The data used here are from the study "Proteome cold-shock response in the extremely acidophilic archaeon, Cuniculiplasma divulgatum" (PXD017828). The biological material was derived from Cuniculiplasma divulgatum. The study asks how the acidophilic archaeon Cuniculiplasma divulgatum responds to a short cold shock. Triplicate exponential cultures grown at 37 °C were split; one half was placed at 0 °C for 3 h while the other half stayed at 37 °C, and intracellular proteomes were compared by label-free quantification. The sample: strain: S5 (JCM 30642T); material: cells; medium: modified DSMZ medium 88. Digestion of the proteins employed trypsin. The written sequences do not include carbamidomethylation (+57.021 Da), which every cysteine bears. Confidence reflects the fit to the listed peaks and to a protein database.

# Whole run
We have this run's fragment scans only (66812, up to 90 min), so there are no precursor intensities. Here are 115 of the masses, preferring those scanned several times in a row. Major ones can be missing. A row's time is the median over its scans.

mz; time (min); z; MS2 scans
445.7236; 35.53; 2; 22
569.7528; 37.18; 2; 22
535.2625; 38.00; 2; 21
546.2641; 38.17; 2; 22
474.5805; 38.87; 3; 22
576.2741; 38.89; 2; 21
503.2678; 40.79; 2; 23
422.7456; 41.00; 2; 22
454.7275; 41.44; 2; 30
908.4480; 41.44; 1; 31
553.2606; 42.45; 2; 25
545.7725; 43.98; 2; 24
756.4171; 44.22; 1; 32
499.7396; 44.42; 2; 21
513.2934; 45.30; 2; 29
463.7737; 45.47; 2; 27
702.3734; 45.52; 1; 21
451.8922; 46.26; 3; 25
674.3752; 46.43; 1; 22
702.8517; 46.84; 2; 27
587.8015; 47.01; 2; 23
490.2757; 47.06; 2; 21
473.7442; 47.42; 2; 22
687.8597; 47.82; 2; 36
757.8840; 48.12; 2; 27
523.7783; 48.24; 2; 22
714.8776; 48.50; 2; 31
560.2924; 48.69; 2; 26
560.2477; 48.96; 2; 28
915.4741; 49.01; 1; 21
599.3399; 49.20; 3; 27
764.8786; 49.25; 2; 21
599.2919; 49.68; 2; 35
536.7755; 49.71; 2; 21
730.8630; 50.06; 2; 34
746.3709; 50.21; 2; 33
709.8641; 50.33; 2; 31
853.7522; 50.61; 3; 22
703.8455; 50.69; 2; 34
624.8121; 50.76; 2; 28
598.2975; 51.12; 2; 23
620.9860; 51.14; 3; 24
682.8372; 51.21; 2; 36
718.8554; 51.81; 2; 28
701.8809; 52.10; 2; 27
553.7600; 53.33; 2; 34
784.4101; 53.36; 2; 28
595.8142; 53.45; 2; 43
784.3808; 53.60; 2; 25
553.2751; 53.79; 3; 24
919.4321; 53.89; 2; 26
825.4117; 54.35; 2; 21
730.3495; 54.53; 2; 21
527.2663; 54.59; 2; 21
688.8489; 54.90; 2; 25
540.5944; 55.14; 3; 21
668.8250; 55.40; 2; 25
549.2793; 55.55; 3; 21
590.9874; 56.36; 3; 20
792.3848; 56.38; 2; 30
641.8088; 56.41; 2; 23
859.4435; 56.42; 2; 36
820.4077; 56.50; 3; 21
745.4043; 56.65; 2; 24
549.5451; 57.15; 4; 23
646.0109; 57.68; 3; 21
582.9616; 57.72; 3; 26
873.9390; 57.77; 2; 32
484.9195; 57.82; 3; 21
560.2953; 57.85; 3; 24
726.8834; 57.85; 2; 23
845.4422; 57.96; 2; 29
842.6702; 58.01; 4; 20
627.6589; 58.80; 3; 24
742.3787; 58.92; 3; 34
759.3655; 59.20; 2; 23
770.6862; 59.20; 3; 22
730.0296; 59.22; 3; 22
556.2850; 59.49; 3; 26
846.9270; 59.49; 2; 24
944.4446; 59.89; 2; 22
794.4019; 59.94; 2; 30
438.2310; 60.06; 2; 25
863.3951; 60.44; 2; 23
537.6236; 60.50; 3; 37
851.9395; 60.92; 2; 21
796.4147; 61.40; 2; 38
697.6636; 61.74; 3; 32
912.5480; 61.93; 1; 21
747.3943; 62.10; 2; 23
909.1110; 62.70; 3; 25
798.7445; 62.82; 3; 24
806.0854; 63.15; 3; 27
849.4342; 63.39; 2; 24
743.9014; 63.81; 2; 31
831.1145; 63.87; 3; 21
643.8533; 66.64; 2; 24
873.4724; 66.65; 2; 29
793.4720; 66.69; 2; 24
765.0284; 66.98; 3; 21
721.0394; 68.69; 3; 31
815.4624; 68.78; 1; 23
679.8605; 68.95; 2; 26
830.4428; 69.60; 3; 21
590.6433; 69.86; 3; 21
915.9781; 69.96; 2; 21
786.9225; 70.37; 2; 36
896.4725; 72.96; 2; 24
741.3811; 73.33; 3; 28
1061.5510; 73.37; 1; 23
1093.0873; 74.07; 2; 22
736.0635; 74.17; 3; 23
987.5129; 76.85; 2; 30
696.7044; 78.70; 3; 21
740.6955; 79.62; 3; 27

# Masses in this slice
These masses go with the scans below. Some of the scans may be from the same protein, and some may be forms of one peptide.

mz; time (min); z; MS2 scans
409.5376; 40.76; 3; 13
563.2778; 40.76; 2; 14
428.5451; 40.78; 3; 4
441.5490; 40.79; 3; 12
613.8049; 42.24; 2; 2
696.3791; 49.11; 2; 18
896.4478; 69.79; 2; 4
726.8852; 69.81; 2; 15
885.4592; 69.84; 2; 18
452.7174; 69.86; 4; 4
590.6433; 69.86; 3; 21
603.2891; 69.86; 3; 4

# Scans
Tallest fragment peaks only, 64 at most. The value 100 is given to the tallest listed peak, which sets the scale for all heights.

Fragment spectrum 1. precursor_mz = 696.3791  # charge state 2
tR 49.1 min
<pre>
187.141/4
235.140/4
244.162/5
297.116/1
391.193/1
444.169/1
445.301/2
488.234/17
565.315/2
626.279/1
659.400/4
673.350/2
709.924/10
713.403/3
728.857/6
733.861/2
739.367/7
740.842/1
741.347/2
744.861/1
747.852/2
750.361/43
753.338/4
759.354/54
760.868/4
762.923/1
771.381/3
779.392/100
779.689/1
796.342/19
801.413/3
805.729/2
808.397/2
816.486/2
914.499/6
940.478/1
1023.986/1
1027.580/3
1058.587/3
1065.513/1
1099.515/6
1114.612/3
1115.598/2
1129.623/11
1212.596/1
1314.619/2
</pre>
Matched peaks:
y8	816.49
y12	1058.59
y13	1129.62
y13++	565.32
Putative IDs:
  YVAGGGASAVEIAVK (90%)
Protein: Thermosome subunit beta (CSP5_0468, A0A1N5T5J7)

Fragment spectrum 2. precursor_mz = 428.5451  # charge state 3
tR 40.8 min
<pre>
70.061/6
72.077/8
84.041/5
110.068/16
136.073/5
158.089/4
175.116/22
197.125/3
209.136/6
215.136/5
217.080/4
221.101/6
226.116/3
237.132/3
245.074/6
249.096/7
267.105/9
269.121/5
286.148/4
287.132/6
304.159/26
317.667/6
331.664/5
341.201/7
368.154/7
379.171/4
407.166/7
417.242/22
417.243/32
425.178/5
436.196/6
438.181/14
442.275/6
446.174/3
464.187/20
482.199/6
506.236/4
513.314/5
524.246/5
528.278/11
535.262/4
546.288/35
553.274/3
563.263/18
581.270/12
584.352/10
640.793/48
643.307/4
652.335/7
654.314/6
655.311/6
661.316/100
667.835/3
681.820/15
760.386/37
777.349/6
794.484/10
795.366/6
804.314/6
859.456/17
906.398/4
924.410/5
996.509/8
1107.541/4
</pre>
Matched peaks:
y1	175.12
y2	304.16
y3	417.24
y4	546.29
y5	661.32
y6	760.39
y7	859.46
y8	996.51
b4	425.18
b5	524.25
y1-NH3	158.09
y2-H2O	286.15
y2-NH3	287.13
y4-H2O	528.28
y5-H2O	643.31
y9-H2O	1107.54
b4-H2O	407.17
b5-H2O	506.24
int TEH	368.15
Putative IDs:
  GTEHVVDEIER (99%)
Protein: Thermosome subunit beta (CSP5_0468, A0A1N5T5J7)

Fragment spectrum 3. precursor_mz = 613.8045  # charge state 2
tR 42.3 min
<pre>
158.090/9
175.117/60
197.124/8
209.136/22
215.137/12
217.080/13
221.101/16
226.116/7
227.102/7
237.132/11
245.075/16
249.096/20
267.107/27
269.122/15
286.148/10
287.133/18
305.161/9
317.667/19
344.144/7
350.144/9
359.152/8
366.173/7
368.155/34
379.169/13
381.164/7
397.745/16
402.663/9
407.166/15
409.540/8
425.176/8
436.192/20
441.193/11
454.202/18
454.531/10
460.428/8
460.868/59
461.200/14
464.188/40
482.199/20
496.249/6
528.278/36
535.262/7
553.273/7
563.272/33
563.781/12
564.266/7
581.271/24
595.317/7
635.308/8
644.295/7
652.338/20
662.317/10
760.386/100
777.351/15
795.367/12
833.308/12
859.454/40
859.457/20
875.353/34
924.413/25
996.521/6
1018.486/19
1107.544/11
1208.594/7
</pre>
Against scan 2, this peptide measures about 57.02 Da lighter. Recurring here: that scan's y1, y6, y7 and y8. Shifted by that mass: scan 2's b4 to 368.16 (b3 here).
Matched peaks:
y1	175.12
y6	760.39
y7	859.45
y8	996.52
y9++	563.27
b3	368.16
y1-NH3	158.09
y2-H2O	286.15
y2-NH3	287.13
y4-H2O	528.28
y5-NH3	644.30
y9-H2O	1107.54
b3-H2O	350.14
int VDE	344.14
Putative IDs:
  TEHVVDEIER (99%)
Protein: Thermosome subunit beta (CSP5_0468, A0A1N5T5J7)

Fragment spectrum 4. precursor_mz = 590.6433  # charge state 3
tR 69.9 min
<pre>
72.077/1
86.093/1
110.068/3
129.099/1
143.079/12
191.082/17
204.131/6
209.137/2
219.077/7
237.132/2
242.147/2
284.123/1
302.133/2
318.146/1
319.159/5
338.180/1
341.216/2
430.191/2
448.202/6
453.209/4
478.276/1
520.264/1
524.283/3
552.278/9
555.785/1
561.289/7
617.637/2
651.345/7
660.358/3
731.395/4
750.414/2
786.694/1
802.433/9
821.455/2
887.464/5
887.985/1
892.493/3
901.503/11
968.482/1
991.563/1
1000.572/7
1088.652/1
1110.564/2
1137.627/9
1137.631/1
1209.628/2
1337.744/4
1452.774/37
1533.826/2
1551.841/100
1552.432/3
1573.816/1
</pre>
Matched peaks:
y2	204.13
y3	319.16
y4	448.20
y5	561.29
y6	660.36
y7	731.40
y8	802.43
y9	901.50
y10	1000.57
y11	1137.63
y13	1337.74
y14	1452.77
y15	1551.84
b2	219.08
b3	318.15
b9	968.48
b10++	520.26
b11	1110.56
b11++	555.79
b12	1209.63
y3-NH3	302.13
y4-H2O	430.19
y15-H2O	1533.83
a2	191.08
int SIH	338.18
int DSIH	453.21
Putative IDs:
  SMVDSIHVVAAVIEDGK (99%)
Protein: Thermosome subunit beta (CSP5_0468, A0A1N5T5J7)

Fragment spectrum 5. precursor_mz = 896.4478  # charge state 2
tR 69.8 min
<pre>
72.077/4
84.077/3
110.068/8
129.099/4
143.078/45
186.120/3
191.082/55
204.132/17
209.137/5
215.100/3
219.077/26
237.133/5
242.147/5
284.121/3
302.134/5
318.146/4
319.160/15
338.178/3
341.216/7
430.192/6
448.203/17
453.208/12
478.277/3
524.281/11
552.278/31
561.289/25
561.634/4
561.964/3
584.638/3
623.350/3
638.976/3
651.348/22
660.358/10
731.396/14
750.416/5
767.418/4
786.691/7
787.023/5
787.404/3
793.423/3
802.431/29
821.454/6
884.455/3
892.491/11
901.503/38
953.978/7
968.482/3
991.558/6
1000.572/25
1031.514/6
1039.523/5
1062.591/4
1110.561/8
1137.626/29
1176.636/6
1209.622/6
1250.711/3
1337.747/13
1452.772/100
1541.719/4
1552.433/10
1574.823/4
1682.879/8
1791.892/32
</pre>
Compared with scan 4, this peptide measures about 21.97 Da heavier. The peaks in common include that scan's y5, y6, y7, y8, y9, y10, y11 and y13.
Matched peaks:
y2	204.13
y3	319.16
y4	448.20
y5	561.29
y6	660.36
y7	731.40
y8	802.43
y9	901.50
y10	1000.57
y11	1137.63
y12	1250.71
y13	1337.75
y15++	787.40
b2	219.08
b3	318.15
y3-NH3	302.13
y4-H2O	430.19
y9-NH3	884.46
a2	191.08
p	1791.89
int HV	237.13
int VVAA	341.22
imm H	110.07
Putative IDs:
  SMVDSIHVVAAVIEDGK plus a sodium ion in place of a proton (+21.982 Da), site not determined (90%)
Protein: Thermosome subunit beta (CSP5_0468, A0A1N5T5J7)

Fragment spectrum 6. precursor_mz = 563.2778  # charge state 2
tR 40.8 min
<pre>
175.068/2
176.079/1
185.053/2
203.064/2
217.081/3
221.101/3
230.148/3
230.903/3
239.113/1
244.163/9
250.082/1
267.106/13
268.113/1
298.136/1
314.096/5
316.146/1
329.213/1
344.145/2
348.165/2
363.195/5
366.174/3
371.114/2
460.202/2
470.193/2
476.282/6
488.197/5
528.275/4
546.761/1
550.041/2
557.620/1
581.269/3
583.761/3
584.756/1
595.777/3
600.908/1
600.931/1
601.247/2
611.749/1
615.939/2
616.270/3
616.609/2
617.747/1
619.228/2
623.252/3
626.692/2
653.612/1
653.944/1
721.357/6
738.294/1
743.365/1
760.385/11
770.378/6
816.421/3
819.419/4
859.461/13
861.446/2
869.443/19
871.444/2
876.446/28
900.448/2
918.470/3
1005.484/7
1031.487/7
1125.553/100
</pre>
Matched peaks: no assignments
Putative IDs: none found

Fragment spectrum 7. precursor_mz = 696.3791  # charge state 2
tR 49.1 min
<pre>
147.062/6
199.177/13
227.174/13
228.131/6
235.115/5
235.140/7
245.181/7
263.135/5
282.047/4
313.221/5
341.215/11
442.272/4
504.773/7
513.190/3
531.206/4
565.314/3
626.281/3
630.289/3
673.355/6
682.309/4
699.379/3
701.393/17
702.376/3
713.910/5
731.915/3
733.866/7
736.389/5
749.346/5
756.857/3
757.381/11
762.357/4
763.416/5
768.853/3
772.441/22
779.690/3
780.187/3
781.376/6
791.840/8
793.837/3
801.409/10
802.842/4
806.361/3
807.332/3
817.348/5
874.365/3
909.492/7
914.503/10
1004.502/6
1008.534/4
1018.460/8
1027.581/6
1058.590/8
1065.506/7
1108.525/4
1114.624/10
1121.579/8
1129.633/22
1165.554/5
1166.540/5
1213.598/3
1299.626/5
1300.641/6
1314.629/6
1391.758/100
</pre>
Same precursor as scan 1 and at about the same time. The peaks in common include that scan's y12, y13 and y13++.
Matched peaks:
y12	1058.59
y13	1129.63
y13++	565.31
b2	263.14
a2	235.14
p	1391.76
Putative IDs:
  YVAGGGASAVEIAVK (60%)
  none of these (40%)
Protein: Thermosome subunit beta (CSP5_0468, A0A1N5T5J7), if the peptide is right

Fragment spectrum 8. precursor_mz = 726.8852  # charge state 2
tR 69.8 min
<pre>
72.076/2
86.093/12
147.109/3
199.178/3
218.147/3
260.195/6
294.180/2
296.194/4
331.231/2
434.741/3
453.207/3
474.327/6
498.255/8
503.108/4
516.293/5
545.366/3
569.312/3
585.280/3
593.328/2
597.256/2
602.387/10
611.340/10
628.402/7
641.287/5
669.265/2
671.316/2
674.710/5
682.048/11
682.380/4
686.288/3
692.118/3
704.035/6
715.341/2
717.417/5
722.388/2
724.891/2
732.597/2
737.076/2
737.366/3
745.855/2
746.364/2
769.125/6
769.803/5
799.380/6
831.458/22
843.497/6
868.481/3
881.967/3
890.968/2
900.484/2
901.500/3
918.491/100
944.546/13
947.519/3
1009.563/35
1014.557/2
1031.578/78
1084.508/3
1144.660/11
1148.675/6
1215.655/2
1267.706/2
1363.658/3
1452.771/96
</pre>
Matched peaks:
y9	901.50
y11++	569.31
b4	453.21
b7	722.39
p	1452.77
Putative IDs:
  DSIHVVAAVIEDGK (25%)
  none of these (75%)
Protein: Thermosome subunit beta (CSP5_0468, A0A1N5T5J7), if the peptide is right

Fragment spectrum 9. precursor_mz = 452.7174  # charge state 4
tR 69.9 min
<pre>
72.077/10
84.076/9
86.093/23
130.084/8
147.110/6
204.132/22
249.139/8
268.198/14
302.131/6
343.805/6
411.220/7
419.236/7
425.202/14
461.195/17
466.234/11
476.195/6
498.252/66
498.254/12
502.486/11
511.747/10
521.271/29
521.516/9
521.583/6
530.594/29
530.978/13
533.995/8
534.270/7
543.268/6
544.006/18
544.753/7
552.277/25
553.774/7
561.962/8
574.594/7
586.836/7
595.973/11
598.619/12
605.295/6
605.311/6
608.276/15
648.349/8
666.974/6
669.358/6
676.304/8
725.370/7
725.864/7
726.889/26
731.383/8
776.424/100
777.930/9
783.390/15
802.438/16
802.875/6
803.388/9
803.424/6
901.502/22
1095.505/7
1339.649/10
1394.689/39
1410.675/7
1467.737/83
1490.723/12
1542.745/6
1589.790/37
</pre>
Matched peaks:
y1	147.11
y2	204.13
y7	731.38
y8	802.44
y9	901.50
y14	1490.72
y15	1589.79
y15+++	530.59
b15++	802.88
y3-NH3	302.13
y5-H2O	543.27
Putative IDs:
  SMVDSIHVVAAVIEDGK + a calcium ion in place of two protons (+37.947 Da) (site open) (25%)
  none of these (75%)
Protein: Thermosome subunit beta (CSP5_0468, A0A1N5T5J7), if the peptide is right

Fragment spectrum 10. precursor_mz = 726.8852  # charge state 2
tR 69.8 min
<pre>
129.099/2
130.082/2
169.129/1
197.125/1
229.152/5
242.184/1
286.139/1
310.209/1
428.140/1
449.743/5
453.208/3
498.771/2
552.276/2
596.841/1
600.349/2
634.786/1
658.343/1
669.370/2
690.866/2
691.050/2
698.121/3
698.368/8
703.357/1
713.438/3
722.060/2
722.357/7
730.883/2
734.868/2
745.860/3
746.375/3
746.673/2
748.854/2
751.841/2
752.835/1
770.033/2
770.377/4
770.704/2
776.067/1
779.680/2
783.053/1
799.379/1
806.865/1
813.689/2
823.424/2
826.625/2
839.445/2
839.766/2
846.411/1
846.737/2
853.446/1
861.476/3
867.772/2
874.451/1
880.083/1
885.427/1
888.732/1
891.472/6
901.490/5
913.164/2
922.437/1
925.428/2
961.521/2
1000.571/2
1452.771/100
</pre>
Matched peaks: no assignments
Putative IDs: no reliable match

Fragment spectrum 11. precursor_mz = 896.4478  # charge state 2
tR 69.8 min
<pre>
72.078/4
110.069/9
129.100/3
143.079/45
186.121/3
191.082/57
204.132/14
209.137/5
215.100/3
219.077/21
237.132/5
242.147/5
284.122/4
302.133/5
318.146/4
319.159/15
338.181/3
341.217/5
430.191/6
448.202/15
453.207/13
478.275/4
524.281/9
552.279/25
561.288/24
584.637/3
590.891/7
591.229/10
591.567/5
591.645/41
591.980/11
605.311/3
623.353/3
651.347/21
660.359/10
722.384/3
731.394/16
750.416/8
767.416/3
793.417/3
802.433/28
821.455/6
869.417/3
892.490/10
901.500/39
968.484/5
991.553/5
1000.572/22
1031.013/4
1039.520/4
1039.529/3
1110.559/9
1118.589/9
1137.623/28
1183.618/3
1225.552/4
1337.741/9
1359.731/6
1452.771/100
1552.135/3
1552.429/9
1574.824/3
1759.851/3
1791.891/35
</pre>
The same precursor as scan 5 and at about the same time. Recurring here: scan 5's y5, y6, y7, y8, y9, y10, y11 and y13.
Matched peaks:
y2	204.13
y3	319.16
y4	448.20
y5	561.29
y6	660.36
y7	731.39
y8	802.43
y9	901.50
y10	1000.57
y11	1137.62
y13	1337.74
b2	219.08
b3	318.15
y3-NH3	302.13
y4-H2O	430.19
a2	191.08
p	1791.89
int VAA	242.15
int SIH	338.18
int VVAA	341.22
imm H	110.07
Putative IDs:
  SMVDSIHVVAAVIEDGK with a sodium ion in place of a proton (+21.982 Da) (unlocalised) (90%)
Protein: Thermosome subunit beta (CSP5_0468, A0A1N5T5J7)

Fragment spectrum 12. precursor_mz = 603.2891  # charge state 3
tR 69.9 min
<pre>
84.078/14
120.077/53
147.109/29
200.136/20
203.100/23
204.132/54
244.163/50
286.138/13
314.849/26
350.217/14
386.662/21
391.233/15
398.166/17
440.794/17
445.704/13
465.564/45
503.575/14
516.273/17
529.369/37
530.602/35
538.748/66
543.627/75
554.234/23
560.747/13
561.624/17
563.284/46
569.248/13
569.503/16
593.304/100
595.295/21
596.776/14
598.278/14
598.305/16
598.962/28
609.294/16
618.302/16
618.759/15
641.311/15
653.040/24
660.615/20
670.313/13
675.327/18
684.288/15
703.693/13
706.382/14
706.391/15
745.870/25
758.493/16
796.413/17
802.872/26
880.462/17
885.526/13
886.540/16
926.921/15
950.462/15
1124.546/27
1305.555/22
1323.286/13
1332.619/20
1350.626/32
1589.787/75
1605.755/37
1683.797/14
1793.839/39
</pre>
Matched peaks: no assignments
Putative IDs: not identified

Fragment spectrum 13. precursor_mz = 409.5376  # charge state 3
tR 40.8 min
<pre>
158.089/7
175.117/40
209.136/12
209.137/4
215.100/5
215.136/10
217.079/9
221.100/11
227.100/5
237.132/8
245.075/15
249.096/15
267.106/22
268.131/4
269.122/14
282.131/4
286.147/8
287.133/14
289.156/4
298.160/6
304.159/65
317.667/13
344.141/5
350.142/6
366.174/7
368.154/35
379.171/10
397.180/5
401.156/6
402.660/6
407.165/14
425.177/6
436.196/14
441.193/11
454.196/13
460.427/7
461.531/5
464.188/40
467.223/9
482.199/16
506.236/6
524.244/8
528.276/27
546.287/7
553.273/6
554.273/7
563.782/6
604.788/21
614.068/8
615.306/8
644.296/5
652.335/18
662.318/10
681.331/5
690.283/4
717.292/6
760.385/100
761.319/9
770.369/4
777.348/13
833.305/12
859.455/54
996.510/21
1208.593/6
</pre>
Same neutral mass as scan 3, in a different charge state, but 2 min earlier. The peaks in common include scan 3's b3, y1, y6, y7 and y8.
Matched peaks:
y1	175.12
y2	304.16
y4	546.29
y6	760.39
y7	859.46
y8	996.51
b3	368.15
b4	467.22
b6	681.33
y1-NH3	158.09
y2-H2O	286.15
y2-NH3	287.13
y4-H2O	528.28
y5-NH3	644.30
y9-H2O++	554.27
b3-H2O	350.14
int HV-CO	209.14
int DE-CO	217.08
int HV	237.13
int DE	245.08
int EH-H2O	249.10
int EH	267.11
int EHV	366.17
Putative IDs:
  TEHVVDEIER (99%)
Protein: Thermosome subunit beta (CSP5_0468, A0A1N5T5J7)

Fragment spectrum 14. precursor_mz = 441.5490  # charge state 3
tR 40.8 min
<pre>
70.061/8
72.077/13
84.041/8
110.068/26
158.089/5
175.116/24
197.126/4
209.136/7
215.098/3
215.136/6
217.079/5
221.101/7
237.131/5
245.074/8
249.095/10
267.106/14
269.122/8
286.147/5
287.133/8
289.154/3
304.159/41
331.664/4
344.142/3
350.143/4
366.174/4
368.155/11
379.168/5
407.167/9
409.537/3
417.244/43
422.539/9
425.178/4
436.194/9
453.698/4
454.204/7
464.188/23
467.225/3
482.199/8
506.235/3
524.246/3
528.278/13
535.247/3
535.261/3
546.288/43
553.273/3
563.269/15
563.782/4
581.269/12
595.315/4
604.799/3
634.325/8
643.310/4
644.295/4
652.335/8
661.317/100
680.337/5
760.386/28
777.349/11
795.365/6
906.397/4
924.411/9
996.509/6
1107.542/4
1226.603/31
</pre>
Against scan 2, this peptide measures about 39.01 Da heavier. Recurring here: that scan's y1, y2, y3, y4, y5, y6 and y8. Shifted by that mass: scan 2's b4 to 464.19 (b5 here).
Matched peaks:
y1	175.12
y2	304.16
y3	417.24
y4	546.29
y5	661.32
y6	760.39
y8	996.51
y9++	563.27
y10++	604.80
y11+++	422.54
b5	464.19
b7++	331.66
b8	777.35
b9	906.40
b9++	453.70
y2-H2O	286.15
y2-NH3	287.13
y4-H2O	528.28
y5-H2O	643.31
y5-NH3	644.30
y9-H2O	1107.54
a5	436.19
int DE-CO	217.08
int HV	237.13
int DE	245.07
int EH-H2O	249.10
int EH	267.11
int VDE	344.14
int T[Dehydrated]EH	350.14
int EHV	366.17
int GT[Dehydrated]EH	407.17
Putative IDs:
  GGT[Dehydrated]EHVVDEIER (65%)
  GGTE[Dehydrated]HVVDEIER (20%)
These differ only in where the modification sits.
Protein: Thermosome subunit beta (CSP5_0468, A0A1N5T5J7)

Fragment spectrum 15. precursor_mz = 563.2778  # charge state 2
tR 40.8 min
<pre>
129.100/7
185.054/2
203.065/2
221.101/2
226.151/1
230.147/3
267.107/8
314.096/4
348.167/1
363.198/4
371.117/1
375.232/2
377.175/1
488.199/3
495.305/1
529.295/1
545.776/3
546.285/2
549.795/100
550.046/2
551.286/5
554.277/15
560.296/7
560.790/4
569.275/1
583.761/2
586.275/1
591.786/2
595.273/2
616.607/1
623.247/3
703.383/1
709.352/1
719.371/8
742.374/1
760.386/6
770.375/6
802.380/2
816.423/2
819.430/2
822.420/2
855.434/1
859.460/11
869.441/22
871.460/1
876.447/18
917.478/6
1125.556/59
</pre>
Matched peaks:
y4	546.29
y6	760.39
y7	859.46
b2	267.11
y6-H2O	742.37
b3-H2O	348.17
p-H2O++	554.28
p	1125.56
Putative IDs:
  EHVVDEIER (35%)
  none of these (65%)
Protein: Thermosome subunit beta (CSP5_0468, A0A1N5T5J7), if the peptide is right

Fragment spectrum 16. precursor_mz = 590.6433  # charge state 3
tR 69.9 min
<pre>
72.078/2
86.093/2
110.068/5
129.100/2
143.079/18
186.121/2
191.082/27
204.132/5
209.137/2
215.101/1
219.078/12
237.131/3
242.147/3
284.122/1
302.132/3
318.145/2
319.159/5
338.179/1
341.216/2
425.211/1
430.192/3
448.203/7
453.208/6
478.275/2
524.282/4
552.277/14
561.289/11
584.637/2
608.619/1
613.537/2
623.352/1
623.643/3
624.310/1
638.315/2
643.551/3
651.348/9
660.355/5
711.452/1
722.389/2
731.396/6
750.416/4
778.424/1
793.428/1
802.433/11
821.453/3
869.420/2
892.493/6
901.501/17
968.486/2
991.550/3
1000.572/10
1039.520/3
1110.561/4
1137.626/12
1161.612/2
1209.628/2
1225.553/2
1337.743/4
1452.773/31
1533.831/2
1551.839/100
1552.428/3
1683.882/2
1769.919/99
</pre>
Same precursor as scan 4 and at about the same time. Recurring here: that scan's y7, y8, y9, y10, y11, y13, y14 and y15.
Matched peaks:
y2	204.13
y3	319.16
y4	448.20
y5	561.29
y6	660.36
y7	731.40
y8	802.43
y9	901.50
y10	1000.57
y11	1137.63
y13	1337.74
y14	1452.77
y15	1551.84
b2	219.08
b3	318.15
b8	869.42
b9	968.49
b10	1039.52
b11	1110.56
b12	1209.63
y3-NH3	302.13
y4-H2O	430.19
y15-H2O	1533.83
a2	191.08
p-H2O+++	584.64
p	1769.92
int VD	215.10
int VVAA	341.22
int DSIH	453.21
imm H	110.07
Putative IDs:
  SMVDSIHVVAAVIEDGK (99%)
Protein: Thermosome subunit beta (CSP5_0468, A0A1N5T5J7)

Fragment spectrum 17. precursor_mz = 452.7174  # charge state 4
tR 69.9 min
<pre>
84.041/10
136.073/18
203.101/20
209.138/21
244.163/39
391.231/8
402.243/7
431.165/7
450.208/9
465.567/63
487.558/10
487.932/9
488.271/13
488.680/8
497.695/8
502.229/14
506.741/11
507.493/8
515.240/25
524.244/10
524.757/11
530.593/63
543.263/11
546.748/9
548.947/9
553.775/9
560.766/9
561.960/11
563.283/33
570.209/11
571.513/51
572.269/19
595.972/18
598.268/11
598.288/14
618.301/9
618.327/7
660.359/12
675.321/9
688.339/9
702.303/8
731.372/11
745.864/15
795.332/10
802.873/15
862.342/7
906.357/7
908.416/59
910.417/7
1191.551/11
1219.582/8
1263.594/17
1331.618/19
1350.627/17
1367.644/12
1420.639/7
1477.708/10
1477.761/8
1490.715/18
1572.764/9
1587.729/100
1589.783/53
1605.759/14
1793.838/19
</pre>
Matched peaks: no assignments
Putative IDs: no reliable match

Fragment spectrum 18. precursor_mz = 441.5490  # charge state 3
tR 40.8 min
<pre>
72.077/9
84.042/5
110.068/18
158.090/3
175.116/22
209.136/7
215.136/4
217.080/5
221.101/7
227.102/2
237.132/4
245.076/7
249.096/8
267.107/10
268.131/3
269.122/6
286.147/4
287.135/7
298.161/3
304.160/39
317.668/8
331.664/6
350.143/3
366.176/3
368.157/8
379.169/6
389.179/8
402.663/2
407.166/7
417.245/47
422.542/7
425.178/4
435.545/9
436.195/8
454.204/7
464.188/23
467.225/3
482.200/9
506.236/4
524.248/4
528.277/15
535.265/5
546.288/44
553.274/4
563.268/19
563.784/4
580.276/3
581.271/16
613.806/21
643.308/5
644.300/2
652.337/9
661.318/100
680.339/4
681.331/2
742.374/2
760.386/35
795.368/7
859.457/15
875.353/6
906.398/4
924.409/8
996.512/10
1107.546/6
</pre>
Matched peaks:
y1	175.12
y2	304.16
y3	417.25
y4	546.29
y5	661.32
y6	760.39
y7	859.46
y8	996.51
y9	1107.55
y11+++	422.54
b5	464.19
b6	563.27
b7++	331.66
b8++	389.18
b9	906.40
y1-NH3	158.09
y2-H2O	286.15
y2-NH3	287.14
y4-H2O	528.28
y5-H2O	643.31
y5-NH3	644.30
y6-H2O	742.37
a5	436.20
a6	535.27
p-H2O+++	435.55
int DE-CO	217.08
int DE	245.08
int E[Dehydrated]H	249.10
int TE[Dehydrated]H	350.14
int GTE[Dehydrated]H	407.17
Putative IDs:
  GGTE[Dehydrated]HVVDEIER (40%)
  GGT[Dehydrated]EHVVDEIER (25%)
  none of these (35%)
These differ only in where the modification sits.
Protein: Thermosome subunit beta (CSP5_0468, A0A1N5T5J7), if the peptide is right

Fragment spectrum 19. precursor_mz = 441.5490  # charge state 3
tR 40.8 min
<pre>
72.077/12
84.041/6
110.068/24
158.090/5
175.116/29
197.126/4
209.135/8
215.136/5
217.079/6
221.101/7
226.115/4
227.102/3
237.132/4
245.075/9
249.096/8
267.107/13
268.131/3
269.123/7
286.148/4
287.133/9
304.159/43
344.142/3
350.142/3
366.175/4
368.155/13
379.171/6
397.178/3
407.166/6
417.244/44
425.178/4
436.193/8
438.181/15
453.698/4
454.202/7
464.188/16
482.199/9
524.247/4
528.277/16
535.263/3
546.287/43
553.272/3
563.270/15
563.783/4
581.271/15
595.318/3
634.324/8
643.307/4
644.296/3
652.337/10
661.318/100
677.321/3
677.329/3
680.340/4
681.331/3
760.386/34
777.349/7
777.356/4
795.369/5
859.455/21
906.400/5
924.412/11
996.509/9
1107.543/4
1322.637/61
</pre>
Compared with scan 2, this peptide measures about 39.01 Da heavier. Shared peaks include scan 2's y1, y2, y3, y4, y5, y6, y7 and y8. Moved by the same mass: that scan's b4 to 464.19 (b5 here).
Matched peaks:
y1	175.12
y2	304.16
y3	417.24
y4	546.29
y5	661.32
y6	760.39
y7	859.46
y8	996.51
y9++	563.27
b5	464.19
b8	777.36
b9	906.40
b9++	453.70
y1-NH3	158.09
y2-H2O	286.15
y2-NH3	287.13
y4-H2O	528.28
y5-H2O	643.31
y5-NH3	644.30
y9-H2O	1107.54
a5	436.19
p	1322.64
int DE	245.08
int EH-H2O	249.10
int EH	267.11
int VDE	344.14
int EHV	366.18
int GT[Dehydrated]EH	407.17
Putative IDs:
  GGT[Dehydrated]EHVVDEIER (60%)
  GGTE[Dehydrated]HVVDEIER (25%)
  none of these (15%)
These differ only in where the modification sits.
Protein: Thermosome subunit beta (CSP5_0468, A0A1N5T5J7)

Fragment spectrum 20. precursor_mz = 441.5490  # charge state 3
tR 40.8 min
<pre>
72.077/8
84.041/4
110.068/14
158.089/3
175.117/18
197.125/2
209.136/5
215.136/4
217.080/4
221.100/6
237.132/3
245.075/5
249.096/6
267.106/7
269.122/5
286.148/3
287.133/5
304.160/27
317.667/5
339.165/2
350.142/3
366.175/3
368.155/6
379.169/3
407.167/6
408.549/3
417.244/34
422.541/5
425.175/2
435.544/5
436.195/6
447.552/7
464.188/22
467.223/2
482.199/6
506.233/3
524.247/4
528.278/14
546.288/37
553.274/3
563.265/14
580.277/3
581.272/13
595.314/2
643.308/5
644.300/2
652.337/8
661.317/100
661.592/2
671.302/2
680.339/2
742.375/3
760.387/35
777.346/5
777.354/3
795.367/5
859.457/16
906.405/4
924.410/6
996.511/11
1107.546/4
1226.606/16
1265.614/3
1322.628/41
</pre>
Compared with scan 2, the neutral mass is about 39.01 Da heavier. The peaks in common include scan 2's y1, y2, y3, y4, y5, y6, y7 and y8. Shifted by that mass: that scan's b4 to 464.19 (b5 here), b5 to 563.27 (b6 here).
Matched peaks:
y1	175.12
y2	304.16
y3	417.24
y4	546.29
y5	661.32
y6	760.39
y7	859.46
y8	996.51
y9	1107.55
y11	1265.61
y11+++	422.54
b5	464.19
b6	563.27
b8	777.35
b9	906.41
y1-NH3	158.09
y2-H2O	286.15
y2-NH3	287.13
y4-H2O	528.28
y5-H2O	643.31
y5-NH3	644.30
y6-H2O	742.38
a5	436.20
p-H2O+++	435.54
p	1322.63
int GTE[Dehydrated]H	407.17
Putative IDs:
  GGTE[Dehydrated]HVVDEIER (55%)
  GGT[Dehydrated]EHVVDEIER (30%)
These differ only in where the modification sits.
Protein: Thermosome subunit beta (CSP5_0468, A0A1N5T5J7)

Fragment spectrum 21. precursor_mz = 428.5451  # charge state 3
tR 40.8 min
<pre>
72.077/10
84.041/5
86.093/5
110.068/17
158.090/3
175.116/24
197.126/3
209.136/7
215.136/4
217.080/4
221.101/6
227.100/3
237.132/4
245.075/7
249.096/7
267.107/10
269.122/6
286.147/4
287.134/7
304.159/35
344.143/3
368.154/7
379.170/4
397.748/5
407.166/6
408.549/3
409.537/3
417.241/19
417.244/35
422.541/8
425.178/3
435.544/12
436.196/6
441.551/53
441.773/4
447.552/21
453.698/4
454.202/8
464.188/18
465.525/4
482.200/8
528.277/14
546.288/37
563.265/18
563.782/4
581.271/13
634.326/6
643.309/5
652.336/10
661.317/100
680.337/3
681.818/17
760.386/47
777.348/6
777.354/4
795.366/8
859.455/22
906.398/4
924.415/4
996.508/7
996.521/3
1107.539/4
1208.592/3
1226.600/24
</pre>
Same precursor as scan 2 and at about the same time. Shared peaks include scan 2's y1, y2, y3, y4, y5, y6, y7 and y8.
Matched peaks:
y1	175.12
y2	304.16
y3	417.24
y4	546.29
y5	661.32
y6	760.39
y7	859.46
y8	996.51
y10	1226.60
y10+++	409.54
b4	425.18
y1-NH3	158.09
y2-H2O	286.15
y2-NH3	287.13
y4-H2O	528.28
y5-H2O	643.31
y9-H2O	1107.54
y10-H2O	1208.59
b4-H2O	407.17
p-H2O+++	422.54
int DE-CO	217.08
int HV	237.13
int DE	245.08
int EH-H2O	249.10
int EH	267.11
int VDE	344.14
int TEH	368.15
Putative IDs:
  GTEHVVDEIER (99%)
Protein: Thermosome subunit beta (CSP5_0468, A0A1N5T5J7)

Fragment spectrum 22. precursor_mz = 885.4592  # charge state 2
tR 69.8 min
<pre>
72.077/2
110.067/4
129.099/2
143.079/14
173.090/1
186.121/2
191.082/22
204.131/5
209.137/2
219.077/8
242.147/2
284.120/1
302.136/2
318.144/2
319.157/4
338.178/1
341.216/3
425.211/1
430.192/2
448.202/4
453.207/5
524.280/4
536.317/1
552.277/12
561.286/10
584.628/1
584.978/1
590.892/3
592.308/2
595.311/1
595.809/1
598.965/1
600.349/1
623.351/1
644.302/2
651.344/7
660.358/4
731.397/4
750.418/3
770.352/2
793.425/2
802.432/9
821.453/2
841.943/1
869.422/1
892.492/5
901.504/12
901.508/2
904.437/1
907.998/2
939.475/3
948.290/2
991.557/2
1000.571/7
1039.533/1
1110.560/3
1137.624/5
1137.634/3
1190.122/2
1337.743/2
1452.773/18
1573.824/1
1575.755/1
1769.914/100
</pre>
Same neutral mass as scan 4, in a different charge state and at about the same time. The peaks in common include scan 4's y6, y7, y8, y9, y10, y11, y13 and y14.
Matched peaks:
y2	204.13
y3	319.16
y4	448.20
y5	561.29
y6	660.36
y7	731.40
y8	802.43
y9	901.50
y10	1000.57
y11	1137.62
y13	1337.74
y14	1452.77
y16++	841.94
b2	219.08
b3	318.14
b7	770.35
b8	869.42
b10	1039.53
b11	1110.56
y3-NH3	302.14
y4-H2O	430.19
a2	191.08
p	1769.91
int VVAA	341.22
int DSIH	453.21
Putative IDs:
  SMVDSIHVVAAVIEDGK (99%)
Protein: Thermosome subunit beta (CSP5_0468, A0A1N5T5J7)

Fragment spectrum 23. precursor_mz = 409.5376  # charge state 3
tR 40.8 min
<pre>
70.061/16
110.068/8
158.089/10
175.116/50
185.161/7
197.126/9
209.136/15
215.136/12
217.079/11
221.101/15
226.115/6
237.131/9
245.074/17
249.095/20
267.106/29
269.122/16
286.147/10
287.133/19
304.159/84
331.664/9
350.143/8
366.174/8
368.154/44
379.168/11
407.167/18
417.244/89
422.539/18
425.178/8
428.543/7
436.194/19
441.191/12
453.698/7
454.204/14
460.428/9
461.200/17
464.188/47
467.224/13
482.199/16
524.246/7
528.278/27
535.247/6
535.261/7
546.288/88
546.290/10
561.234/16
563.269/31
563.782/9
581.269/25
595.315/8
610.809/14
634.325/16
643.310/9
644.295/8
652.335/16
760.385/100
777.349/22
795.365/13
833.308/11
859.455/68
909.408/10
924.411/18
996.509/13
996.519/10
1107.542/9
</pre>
The same precursor as scan 13 and at about the same time. The peaks in common include scan 13's b3, b4, y1, y2, y4, y6, y7 and y8.
Matched peaks:
y1	175.12
y2	304.16
y3	417.24
y4	546.29
y6	760.39
y7	859.46
y8	996.51
y9++	563.27
b3	368.15
b4	467.22
y2-H2O	286.15
y2-NH3	287.13
y4-H2O	528.28
y5-H2O	643.31
y5-NH3	644.30
y9-H2O	1107.54
b3-H2O	350.14
int DE-CO	217.08
int HV	237.13
int DE	245.07
int EH-H2O	249.10
int EH	267.11
int EHV	366.17
Putative IDs:
  TEHVVDEIER (99%)
Protein: Thermosome subunit beta (CSP5_0468, A0A1N5T5J7)

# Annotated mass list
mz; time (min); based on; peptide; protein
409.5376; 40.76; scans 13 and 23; TEHVVDEIER; Thermosome subunit beta (A0A1N5T5J7)
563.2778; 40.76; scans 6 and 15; EHVVDEIER (only a guess); Thermosome subunit beta (A0A1N5T5J7), if the peptide is right
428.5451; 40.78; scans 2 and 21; GTEHVVDEIER; Thermosome subunit beta (A0A1N5T5J7)
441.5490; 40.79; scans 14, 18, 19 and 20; GGT[Dehydrated]EHVVDEIER (site uncertain); Thermosome subunit beta (A0A1N5T5J7)
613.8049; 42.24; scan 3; TEHVVDEIER; Thermosome subunit beta (A0A1N5T5J7)
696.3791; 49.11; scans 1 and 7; YVAGGGASAVEIAVK; Thermosome subunit beta (A0A1N5T5J7)
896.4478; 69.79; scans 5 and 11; SMVDSIHVVAAVIEDGK with a sodium ion in place of a proton (+21.982 Da) (unlocalised); Thermosome subunit beta (A0A1N5T5J7)
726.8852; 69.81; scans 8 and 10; DSIHVVAAVIEDGK (only a guess); Thermosome subunit beta (A0A1N5T5J7), if the peptide is right
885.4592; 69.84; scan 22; SMVDSIHVVAAVIEDGK; Thermosome subunit beta (A0A1N5T5J7)
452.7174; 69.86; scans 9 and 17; SMVDSIHVVAAVIEDGK, carrying a calcium ion in place of two protons (+37.947 Da) at an undetermined site (only a guess); Thermosome subunit beta (A0A1N5T5J7), if the peptide is right
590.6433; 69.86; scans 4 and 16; SMVDSIHVVAAVIEDGK; Thermosome subunit beta (A0A1N5T5J7)
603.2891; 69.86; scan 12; no label; -

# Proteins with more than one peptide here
- Scans 1, 2, 3, 4, 5, 11, 13, 14, 16, 19, 20, 21, 22 and 23: 5 peptides of Thermosome subunit beta (CSP5_0468, A0A1N5T5J7). These scans cover residues 376-419 of its 542 residues. Scans 7, 8, 9, 15 and 18 may belong here too.